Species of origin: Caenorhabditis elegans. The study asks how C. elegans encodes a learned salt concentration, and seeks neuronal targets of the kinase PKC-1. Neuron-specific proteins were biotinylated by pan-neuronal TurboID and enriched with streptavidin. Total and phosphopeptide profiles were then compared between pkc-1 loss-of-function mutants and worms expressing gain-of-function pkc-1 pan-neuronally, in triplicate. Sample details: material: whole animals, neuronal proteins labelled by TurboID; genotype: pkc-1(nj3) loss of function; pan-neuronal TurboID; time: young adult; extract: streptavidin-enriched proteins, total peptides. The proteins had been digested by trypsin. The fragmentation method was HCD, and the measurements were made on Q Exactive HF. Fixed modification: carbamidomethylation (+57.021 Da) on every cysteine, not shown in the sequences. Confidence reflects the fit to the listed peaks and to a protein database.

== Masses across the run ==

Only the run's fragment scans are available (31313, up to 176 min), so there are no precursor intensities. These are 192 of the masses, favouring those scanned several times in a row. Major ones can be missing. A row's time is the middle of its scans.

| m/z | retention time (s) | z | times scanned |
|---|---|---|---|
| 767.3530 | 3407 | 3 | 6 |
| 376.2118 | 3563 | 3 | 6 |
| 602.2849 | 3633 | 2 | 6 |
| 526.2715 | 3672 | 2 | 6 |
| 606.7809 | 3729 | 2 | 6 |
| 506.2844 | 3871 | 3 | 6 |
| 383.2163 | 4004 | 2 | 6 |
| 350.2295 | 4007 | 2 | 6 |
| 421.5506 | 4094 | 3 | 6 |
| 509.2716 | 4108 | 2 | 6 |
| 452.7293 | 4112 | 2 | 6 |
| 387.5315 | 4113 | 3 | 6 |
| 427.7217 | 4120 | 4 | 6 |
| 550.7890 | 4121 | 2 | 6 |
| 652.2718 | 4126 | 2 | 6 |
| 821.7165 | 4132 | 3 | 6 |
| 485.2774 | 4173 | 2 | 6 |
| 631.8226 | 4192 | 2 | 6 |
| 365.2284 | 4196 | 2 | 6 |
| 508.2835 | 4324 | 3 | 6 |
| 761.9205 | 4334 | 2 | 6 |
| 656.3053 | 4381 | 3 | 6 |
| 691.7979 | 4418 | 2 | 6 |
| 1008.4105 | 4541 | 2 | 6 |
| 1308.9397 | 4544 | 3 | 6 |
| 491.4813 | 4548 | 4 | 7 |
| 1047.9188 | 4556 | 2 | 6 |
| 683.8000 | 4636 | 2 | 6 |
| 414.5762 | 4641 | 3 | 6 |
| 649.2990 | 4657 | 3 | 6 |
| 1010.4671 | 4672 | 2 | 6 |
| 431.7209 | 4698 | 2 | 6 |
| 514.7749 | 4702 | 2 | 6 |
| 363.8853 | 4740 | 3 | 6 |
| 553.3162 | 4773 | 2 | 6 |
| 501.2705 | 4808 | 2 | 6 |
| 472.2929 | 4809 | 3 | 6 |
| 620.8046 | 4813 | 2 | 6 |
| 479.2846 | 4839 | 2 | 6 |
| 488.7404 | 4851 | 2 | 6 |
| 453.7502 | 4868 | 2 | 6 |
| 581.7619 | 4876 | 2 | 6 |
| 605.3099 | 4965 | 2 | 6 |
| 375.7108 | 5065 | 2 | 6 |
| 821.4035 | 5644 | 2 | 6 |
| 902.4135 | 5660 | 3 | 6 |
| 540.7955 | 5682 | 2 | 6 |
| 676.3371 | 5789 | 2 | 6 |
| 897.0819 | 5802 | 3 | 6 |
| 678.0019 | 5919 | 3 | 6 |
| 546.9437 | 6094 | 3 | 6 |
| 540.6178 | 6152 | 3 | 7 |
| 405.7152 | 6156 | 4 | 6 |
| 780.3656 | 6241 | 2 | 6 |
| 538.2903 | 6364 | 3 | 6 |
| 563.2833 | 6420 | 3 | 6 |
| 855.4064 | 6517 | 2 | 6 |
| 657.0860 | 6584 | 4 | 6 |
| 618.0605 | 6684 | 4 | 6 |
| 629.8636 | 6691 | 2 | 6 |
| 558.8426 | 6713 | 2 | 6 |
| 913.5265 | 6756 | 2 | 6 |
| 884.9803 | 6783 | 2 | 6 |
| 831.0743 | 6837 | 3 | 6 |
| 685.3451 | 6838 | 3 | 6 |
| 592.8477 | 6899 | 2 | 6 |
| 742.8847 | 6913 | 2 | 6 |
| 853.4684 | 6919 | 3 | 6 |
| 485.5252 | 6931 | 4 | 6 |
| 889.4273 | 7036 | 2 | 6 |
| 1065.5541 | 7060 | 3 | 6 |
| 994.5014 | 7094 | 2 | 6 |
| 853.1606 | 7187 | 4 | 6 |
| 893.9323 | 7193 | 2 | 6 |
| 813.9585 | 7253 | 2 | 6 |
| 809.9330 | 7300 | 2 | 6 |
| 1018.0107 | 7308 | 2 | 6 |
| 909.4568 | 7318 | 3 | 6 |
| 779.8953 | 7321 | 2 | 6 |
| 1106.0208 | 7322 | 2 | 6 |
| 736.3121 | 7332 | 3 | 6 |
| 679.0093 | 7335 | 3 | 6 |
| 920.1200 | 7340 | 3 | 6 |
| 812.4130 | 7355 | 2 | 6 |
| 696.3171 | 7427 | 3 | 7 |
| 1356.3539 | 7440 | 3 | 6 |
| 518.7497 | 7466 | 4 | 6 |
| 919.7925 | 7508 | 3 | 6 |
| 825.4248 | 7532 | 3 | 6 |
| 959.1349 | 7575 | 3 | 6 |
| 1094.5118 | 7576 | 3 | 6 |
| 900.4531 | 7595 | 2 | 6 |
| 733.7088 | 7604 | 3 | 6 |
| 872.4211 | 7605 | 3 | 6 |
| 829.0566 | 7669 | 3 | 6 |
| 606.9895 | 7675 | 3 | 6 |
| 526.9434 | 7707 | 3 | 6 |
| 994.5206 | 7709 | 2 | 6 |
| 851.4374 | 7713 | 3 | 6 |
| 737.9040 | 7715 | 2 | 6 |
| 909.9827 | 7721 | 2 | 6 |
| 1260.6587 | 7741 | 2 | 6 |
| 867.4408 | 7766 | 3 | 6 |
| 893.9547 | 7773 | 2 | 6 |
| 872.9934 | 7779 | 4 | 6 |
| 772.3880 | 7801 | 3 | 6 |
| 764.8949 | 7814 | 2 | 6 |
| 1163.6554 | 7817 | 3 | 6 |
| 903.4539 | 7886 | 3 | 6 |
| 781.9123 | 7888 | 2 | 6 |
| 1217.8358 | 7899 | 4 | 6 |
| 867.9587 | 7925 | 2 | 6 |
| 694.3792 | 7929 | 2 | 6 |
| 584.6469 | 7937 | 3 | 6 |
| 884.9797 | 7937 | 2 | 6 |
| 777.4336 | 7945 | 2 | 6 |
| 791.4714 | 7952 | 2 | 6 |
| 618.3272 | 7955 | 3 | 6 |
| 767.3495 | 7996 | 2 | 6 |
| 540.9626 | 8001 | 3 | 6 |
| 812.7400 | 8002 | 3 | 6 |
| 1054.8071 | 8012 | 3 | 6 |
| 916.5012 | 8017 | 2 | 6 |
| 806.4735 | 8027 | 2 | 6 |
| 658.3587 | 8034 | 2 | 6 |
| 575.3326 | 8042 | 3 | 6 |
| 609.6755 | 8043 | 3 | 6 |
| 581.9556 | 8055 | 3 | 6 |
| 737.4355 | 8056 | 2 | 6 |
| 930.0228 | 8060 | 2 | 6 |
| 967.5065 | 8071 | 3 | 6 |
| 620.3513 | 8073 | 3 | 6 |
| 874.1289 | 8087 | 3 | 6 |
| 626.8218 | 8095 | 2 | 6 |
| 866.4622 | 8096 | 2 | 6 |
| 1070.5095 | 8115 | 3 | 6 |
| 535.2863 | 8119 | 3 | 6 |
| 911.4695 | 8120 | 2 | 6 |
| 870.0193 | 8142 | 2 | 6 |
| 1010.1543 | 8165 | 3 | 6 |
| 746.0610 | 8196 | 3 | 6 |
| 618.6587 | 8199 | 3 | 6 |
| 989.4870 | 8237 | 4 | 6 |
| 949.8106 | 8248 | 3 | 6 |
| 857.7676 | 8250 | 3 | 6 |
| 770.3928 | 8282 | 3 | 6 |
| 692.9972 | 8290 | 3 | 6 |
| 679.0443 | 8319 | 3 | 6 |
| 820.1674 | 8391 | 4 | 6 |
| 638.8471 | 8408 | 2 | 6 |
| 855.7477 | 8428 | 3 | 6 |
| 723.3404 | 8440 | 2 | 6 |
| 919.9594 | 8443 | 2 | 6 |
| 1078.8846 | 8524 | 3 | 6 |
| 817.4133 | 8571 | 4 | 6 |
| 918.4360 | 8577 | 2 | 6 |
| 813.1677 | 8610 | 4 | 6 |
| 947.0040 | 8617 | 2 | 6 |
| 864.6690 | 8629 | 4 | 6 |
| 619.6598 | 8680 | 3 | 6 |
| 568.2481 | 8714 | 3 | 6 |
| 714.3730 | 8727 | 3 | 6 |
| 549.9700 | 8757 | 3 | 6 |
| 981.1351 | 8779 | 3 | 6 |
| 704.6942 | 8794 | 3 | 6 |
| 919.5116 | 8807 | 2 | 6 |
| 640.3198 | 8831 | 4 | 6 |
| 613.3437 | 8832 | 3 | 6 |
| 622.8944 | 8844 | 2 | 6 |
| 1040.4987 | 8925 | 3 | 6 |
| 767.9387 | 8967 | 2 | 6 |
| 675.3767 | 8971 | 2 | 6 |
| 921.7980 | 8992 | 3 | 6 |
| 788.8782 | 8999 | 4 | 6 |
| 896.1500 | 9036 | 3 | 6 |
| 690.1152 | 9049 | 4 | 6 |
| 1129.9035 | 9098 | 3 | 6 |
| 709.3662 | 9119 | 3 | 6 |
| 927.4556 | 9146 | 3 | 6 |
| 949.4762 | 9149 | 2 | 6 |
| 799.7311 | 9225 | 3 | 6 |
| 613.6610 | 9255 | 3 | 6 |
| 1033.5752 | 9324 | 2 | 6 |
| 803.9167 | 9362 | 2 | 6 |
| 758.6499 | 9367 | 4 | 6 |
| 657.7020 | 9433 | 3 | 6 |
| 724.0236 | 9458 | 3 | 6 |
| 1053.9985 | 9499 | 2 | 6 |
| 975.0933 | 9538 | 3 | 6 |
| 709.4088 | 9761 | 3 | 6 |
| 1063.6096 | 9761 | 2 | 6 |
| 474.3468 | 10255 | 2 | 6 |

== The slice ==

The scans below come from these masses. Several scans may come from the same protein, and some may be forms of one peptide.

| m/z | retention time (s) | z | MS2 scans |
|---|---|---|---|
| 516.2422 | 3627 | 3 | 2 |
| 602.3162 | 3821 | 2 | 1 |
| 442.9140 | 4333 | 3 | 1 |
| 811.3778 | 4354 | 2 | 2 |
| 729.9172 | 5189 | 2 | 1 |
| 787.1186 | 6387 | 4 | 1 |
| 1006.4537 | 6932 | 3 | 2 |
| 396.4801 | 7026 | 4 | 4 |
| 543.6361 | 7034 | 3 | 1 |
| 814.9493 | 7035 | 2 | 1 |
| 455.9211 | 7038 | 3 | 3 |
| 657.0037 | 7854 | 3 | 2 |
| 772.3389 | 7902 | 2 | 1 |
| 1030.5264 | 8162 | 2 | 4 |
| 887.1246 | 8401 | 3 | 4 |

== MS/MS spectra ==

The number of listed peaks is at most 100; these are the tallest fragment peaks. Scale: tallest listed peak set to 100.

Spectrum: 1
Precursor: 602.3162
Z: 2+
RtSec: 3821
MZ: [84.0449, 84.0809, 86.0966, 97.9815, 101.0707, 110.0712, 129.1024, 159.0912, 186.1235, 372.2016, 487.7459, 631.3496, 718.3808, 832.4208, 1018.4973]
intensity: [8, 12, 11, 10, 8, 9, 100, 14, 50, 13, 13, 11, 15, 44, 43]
Hits:
1) GKWNSNAGTIR (confidence 90%)
From: Staphylococcal nuclease domain-containing protein 1 (tsn-1, Q19328)
Fragment assignments: 84.08 imm. K-NH3 | 86.10 imm. L/I | 159.09 imm. W | 186.12 b2 | 372.20 b3 | 631.35 y6 | 718.38 y7 | 832.42 y8 | 1018.50 y9

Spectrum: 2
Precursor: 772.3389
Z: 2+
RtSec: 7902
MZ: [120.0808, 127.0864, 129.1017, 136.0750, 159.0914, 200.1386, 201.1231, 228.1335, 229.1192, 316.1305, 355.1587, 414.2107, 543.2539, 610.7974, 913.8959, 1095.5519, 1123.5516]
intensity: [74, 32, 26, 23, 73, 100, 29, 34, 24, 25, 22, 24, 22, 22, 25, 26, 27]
Hits:
1) NIWEYGDFTGNDI (confidence 90%)
From: Staphylococcal nuclease domain-containing protein 1 (tsn-1, Q19328)
Fragment assignments: 120.08 imm. F | 136.08 imm. Y | 159.09 imm. W | 200.14 a2 | 228.13 b2 | 229.12 y2-H2O | 316.13 internal-WE | 414.21 b3 | 543.25 b4

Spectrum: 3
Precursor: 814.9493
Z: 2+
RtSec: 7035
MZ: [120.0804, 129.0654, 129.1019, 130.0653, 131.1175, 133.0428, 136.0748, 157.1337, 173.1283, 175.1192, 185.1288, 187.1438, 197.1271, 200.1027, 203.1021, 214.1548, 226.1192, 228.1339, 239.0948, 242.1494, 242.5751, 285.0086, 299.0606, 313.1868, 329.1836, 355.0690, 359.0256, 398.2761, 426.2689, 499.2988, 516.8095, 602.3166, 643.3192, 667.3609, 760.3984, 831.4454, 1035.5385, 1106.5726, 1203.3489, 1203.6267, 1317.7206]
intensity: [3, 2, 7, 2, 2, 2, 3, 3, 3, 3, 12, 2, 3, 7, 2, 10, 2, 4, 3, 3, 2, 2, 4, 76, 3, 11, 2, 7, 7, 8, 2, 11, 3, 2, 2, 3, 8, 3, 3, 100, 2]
Hits:
1) LAQIPAGFANFPAGVR (confidence 99%)
From: Staphylococcal nuclease domain-containing protein 1 (tsn-1, Q19328)
Fragment assignments: 120.08 imm. F | 129.07 internal-AG | 157.13 a2 | 175.12 y1 | 185.13 b2 | 200.10 internal-AQ | 214.15 internal-QI-CO | 226.12 internal-PAG | 228.13 internal-AGV | 242.15 internal-QI | 313.19 b3 | 398.28 a4 | 426.27 b4 | 499.30 y5 | 602.32 y12++ | 831.45 y8 | 1035.54 y10 | 1106.57 y11 | 1203.63 y12

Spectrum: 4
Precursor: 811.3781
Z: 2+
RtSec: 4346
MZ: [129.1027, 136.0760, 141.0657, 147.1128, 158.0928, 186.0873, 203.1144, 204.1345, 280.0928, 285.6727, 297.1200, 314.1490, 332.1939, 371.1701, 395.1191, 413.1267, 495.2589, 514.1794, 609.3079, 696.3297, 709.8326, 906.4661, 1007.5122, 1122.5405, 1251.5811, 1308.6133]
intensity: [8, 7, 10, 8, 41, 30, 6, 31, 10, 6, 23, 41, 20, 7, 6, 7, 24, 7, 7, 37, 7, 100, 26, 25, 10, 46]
Hits:
1) NAQGEDTPLSNYQGK (confidence 99%)
From: Glutathione peroxidase 2 (gpx-2, O62327)
Fragment assignments: 129.10 y1-H2O | 136.08 imm. Y | 147.11 y1 | 158.09 a2 | 186.09 b2 | 204.13 y2 | 297.12 b3-NH3 | 314.15 b3 | 332.19 y3 | 371.17 b4 | 495.26 y4 | 609.31 y5 | 696.33 y6 | 709.83 y13-H2O++ | 906.47 y8 | 1007.51 y9 | 1122.54 y10 | 1251.58 y11 | 1308.61 y12

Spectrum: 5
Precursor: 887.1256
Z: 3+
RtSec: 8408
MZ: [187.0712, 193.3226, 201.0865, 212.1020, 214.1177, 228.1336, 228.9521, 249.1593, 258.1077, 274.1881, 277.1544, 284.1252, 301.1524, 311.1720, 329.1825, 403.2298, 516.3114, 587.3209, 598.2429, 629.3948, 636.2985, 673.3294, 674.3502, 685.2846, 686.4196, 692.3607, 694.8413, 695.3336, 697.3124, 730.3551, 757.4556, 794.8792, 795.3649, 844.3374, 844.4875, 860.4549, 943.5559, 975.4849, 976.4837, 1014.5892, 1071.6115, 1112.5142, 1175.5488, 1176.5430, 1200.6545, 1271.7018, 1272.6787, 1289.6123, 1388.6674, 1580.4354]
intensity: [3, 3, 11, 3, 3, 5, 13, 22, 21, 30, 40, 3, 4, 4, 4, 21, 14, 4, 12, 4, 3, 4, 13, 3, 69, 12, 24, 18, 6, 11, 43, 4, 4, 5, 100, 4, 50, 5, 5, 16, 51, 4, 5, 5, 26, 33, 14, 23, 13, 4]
Hits:
1) IYLGGTSPADAENVAEGAVSAGLLEVR (confidence 99%)
From: Staphylococcal nuclease domain-containing protein 1 (tsn-1, Q19328)
Fragment assignments: 187.07 internal-AD | 201.09 internal-AE | 214.12 internal-NV | 228.13 internal-LGG | 249.16 a2 | 258.11 internal-ADA | 274.19 y2 | 277.15 b2 | 284.13 internal-PAD | 329.18 internal-LGGT | 403.23 y3 | 516.31 y4 | 587.32 b6-H2O | 598.24 internal-PADAEN | 629.39 y5 | 674.35 b7-H2O | 686.42 y6 | 692.36 b7 | 757.46 y7 | 844.49 y8 | 860.45 b9 | 943.56 y9 | 975.48 b10 | 976.48 b10 iso1 | 1014.59 y10 | 1071.61 y11 | 1175.55 b12 | 1176.54 b12 iso1 | 1200.65 y12 | 1271.70 y13 | 1289.61 b13 | 1388.67 b14

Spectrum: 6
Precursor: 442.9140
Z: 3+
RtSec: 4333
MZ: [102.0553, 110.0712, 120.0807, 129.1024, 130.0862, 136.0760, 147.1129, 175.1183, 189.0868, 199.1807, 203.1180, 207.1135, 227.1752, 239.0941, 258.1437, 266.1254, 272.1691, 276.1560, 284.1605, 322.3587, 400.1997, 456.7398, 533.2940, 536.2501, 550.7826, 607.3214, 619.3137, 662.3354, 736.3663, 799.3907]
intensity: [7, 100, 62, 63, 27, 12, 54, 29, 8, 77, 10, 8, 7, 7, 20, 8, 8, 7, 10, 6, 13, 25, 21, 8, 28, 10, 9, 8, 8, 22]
Hits:
1) LLSTLHETGVEK (confidence 99%)
From: Hypoxanthine phosphoribosyltransferase (hprt-1, Q9NF11)
Fragment assignments: 102.06 imm. E | 110.07 imm. H | 129.10 y1-H2O | 130.09 y1-NH3 | 147.11 y1 | 189.09 internal-ST | 199.18 a2 | 227.18 b2 | 258.14 y2-H2O | 276.16 y2 | 400.20 y7++ | 456.74 y8++ | 533.29 y5 | 550.78 y10++ | 607.32 y11++ | 662.34 y6 | 799.39 y7

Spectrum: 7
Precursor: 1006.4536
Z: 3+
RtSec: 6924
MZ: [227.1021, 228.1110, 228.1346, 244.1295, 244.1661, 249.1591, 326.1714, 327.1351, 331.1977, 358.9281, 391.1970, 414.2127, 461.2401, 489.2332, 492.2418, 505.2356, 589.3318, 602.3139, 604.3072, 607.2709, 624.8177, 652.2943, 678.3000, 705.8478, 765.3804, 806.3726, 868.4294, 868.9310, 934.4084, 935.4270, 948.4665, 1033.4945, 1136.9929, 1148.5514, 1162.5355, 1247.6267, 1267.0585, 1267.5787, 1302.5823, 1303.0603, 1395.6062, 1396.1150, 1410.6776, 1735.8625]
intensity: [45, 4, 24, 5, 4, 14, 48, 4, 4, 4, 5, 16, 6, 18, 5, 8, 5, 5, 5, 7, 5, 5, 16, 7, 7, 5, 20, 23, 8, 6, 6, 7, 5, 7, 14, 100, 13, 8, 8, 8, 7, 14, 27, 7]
Hits:
1) NIWANFTEEQHQEEVEVQQADTSER (confidence 90%)
From: Staphylococcal nuclease domain-containing protein 1 (tsn-1, Q19328)
Fragment assignments: 228.13 b2 | 391.20 y3 | 414.21 b3 | 492.24 y4 | 607.27 y5 | 678.30 y6 | 806.37 y7 | 934.41 y8 | 1033.49 y9 | 1162.54 y10 | 1267.06 y21++ | 1302.58 y22++ | 1395.61 y23++ | 1396.12 y23++ iso1
Looks chimeric with: YLPEVYPEGFQGTSLSPK, 2+, precursor 1006.50. Ions: 244.17 y2 | 331.20 y3 | 765.38 b6 | 1247.63 y12 | 1735.86 y16

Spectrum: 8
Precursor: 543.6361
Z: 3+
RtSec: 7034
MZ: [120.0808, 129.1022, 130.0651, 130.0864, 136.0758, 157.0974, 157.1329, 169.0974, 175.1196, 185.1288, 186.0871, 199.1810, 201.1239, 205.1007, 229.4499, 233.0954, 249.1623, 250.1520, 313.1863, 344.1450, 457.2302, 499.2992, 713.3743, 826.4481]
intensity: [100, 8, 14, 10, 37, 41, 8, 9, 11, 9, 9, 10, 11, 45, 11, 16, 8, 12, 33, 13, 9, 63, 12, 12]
The same neutral mass as scan 3, at another charge and at about the same time. Recurring here: that scan's b2, b3, y1 and y5.
Hits:
1) LAQIPAGFANFPAGVR (confidence 90%)
From: Staphylococcal nuclease domain-containing protein 1 (tsn-1, Q19328)
Fragment assignments: 120.08 imm. F | 129.10 internal-GV-CO | 157.10 internal-GV | 157.13 a2 | 169.10 internal-PA | 175.12 y1 | 185.13 b2 | 186.09 internal-AN | 250.15 y5++ | 313.19 b3 | 499.30 y5

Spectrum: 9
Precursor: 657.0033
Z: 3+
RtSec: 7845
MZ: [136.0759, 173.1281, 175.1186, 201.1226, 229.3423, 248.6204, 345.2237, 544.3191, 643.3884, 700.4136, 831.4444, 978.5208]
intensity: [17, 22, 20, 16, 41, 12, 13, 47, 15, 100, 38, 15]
Hits:
1) TVAQSGGSFGVFMGVAQGLR (confidence 90%)
From: Reactive oxygen species modulator 1 (romo-1, Q93511)
Fragment assignments: 173.13 a2 | 175.12 y1 | 201.12 b2 | 345.22 y3 | 544.32 y5 | 643.39 y6 | 700.41 y7 | 831.44 y8 | 978.52 y9

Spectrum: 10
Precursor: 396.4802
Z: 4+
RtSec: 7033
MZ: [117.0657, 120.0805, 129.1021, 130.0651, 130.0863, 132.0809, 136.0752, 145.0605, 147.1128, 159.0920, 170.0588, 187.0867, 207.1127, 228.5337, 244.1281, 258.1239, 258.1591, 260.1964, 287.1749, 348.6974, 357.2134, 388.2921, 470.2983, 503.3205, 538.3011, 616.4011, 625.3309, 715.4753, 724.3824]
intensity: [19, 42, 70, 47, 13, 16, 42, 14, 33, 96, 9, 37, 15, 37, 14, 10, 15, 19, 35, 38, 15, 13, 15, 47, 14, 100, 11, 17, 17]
Hits: unassigned

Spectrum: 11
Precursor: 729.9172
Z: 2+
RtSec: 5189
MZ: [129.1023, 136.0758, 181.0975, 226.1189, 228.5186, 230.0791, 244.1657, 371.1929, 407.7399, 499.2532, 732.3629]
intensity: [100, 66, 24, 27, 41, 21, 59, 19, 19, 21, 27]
Hits:
1) KVQIQIDYVQPK (confidence 60%)
From: Staphylococcal nuclease domain-containing protein 1 (tsn-1, Q19328), if the peptide is right
Fragment assignments: 129.10 y1-H2O | 136.08 imm. Y | 244.17 y2 | 732.36 y6-NH3

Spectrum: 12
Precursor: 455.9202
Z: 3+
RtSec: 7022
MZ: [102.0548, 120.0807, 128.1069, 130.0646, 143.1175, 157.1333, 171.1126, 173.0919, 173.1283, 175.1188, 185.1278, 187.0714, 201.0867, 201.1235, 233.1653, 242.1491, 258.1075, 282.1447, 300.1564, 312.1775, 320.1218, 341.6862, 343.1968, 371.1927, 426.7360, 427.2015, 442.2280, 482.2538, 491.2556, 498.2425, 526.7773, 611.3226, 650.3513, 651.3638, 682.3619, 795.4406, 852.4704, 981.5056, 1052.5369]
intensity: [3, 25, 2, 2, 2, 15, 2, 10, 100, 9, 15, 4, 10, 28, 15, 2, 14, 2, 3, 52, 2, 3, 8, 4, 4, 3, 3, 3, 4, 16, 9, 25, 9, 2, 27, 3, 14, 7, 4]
Hits:
1) SLIAEGLALADHR (confidence 99%)
From: Staphylococcal nuclease domain-containing protein 1 (tsn-1, Q19328)
Fragment assignments: 102.05 imm. E | 143.12 internal-GL-CO | 157.13 internal-IA-CO | 171.11 internal-GL | 173.09 internal-AE-CO | 173.13 a2 | 175.12 y1 | 185.13 internal-IA | 187.07 internal-EG | 201.09 internal-AE | 201.12 b2 | 242.15 internal-GLA | 258.11 internal-AEG | 282.14 internal-EGL-H2O | 300.16 internal-EGL | 312.18 y2 | 341.69 y6++ | 371.19 internal-IAEG | 426.74 y8++ | 427.20 y3 | 482.25 y9-H2O++ | 491.26 y9++ | 498.24 y4 | 526.78 y10++ | 611.32 y5 | 682.36 y6 | 795.44 y7 | 852.47 y8 | 981.51 y9 | 1052.54 y10

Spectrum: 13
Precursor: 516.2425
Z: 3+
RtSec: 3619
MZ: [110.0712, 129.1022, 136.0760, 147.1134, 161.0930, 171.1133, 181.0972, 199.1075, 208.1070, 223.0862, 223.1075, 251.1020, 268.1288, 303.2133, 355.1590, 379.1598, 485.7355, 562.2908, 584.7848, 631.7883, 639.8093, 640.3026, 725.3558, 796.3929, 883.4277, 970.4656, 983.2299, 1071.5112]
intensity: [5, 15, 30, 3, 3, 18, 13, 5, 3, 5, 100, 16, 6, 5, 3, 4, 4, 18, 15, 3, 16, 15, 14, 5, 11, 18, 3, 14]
Hits:
1) SYQPTSSAYSGDRK (confidence 99%)
From: Staphylococcal nuclease domain-containing protein 1 (tsn-1, Q19328)
Fragment assignments: 129.10 y1-H2O | 136.08 imm. Y | 147.11 y1 | 171.11 internal-PT-CO | 181.10 internal-PT-H2O | 199.11 internal-PT | 223.11 a2 | 251.10 b2 | 303.21 y2 | 379.16 b3 | 485.74 y9++ | 562.29 y5 | 584.78 y11++ | 639.81 y12-H2O++ | 640.30 y12-NH3++ | 725.36 y6 | 796.39 y7 | 883.43 y8 | 970.47 y9 | 1071.51 y10

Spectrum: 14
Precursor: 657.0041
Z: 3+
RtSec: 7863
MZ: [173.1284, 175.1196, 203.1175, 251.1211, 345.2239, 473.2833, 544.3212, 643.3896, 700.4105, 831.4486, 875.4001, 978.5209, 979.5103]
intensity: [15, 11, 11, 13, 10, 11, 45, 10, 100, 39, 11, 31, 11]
Same precursor as scan 9 and at about the same time. Recurring here: that scan's y1, y3, y5, y6, y7, y8 and y9.
Hits:
1) TVAQSGGSFGVFMGVAQGLR (confidence 90%)
From: Reactive oxygen species modulator 1 (romo-1, Q93511)
Fragment assignments: 173.13 a2 | 175.12 y1 | 345.22 y3 | 473.28 y4 | 544.32 y5 | 643.39 y6 | 700.41 y7 | 831.45 y8 | 978.52 y9

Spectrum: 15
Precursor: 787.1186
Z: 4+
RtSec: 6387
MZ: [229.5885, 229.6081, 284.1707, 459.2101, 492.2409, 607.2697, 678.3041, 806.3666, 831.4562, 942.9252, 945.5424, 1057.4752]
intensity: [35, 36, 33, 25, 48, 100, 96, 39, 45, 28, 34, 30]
Relative to scan 7, this peptide measures about 128.11 Da heavier. Shared peaks include scan 7's y4, y5, y6 and y7.
Hits:
1) KNIWANFTEEQHQEEVEVQQADTSER (confidence 60%)
From: Staphylococcal nuclease domain-containing protein 1 (tsn-1, Q19328), if the peptide is right
Fragment assignments: 459.21 y8-NH3++ | 492.24 y4 | 607.27 y5 | 678.30 y6 | 806.37 y7 | 942.93 b15++

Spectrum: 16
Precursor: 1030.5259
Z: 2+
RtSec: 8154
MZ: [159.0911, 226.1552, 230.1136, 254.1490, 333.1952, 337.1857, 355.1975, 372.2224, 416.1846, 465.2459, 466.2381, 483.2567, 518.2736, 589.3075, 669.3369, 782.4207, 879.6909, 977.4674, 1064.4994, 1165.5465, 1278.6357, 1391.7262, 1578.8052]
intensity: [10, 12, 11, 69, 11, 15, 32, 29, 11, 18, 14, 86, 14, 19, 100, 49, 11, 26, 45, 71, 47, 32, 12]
Hits:
1) NPTPMKLSTMIQLEEAEK (confidence 60%)
From: GON-4-like protein (gon-4, Q21216), if the peptide is right
Fragment assignments: 669.34 b6 | 782.42 b7 | 1278.64 y11 | 1391.73 y12

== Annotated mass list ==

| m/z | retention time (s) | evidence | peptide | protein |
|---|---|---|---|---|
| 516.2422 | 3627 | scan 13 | SYQPTSSAYSGDRK | tsn-1 |
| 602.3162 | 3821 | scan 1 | GKWNSNAGTIR | tsn-1 |
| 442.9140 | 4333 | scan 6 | LLSTLHETGVEK | hprt-1 |
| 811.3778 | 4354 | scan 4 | NAQGEDTPLSNYQGK | gpx-2 |
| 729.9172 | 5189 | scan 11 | KVQIQIDYVQPK (uncertain) | tsn-1, if the peptide is right |
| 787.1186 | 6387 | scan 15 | KNIWANFTEEQHQEEVEVQQADTSER (uncertain) | tsn-1, if the peptide is right |
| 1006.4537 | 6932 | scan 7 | NIWANFTEEQHQEEVEVQQADTSER | tsn-1 |
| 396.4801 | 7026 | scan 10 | unknown | - |
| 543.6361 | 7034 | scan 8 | LAQIPAGFANFPAGVR | tsn-1 |
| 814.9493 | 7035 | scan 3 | LAQIPAGFANFPAGVR | tsn-1 |
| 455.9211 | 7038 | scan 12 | SLIAEGLALADHR | tsn-1 |
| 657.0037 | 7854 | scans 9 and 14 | TVAQSGGSFGVFMGVAQGLR | romo-1 |
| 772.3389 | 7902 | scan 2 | NIWEYGDFTGNDI | tsn-1 |
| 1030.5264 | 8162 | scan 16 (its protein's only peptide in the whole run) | NPTPMKLSTMIQLEEAEK (uncertain) | gon-4, if the peptide is right (rests on one peptide) |
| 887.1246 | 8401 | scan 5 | IYLGGTSPADAENVAEGAVSAGLLEVR | tsn-1 |

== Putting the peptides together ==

- Scans 1, 2, 3, 5, 7, 8, 12 and 13: 7 peptides of Staphylococcal nuclease domain-containing protein 1 (tsn-1, Q19328). These scans cover residues 113-139, 164-174, 328-341, 664-688, 788-803, 865-877 and 902-914 of its 914 residues. Scans 11 and 15 may belong here too.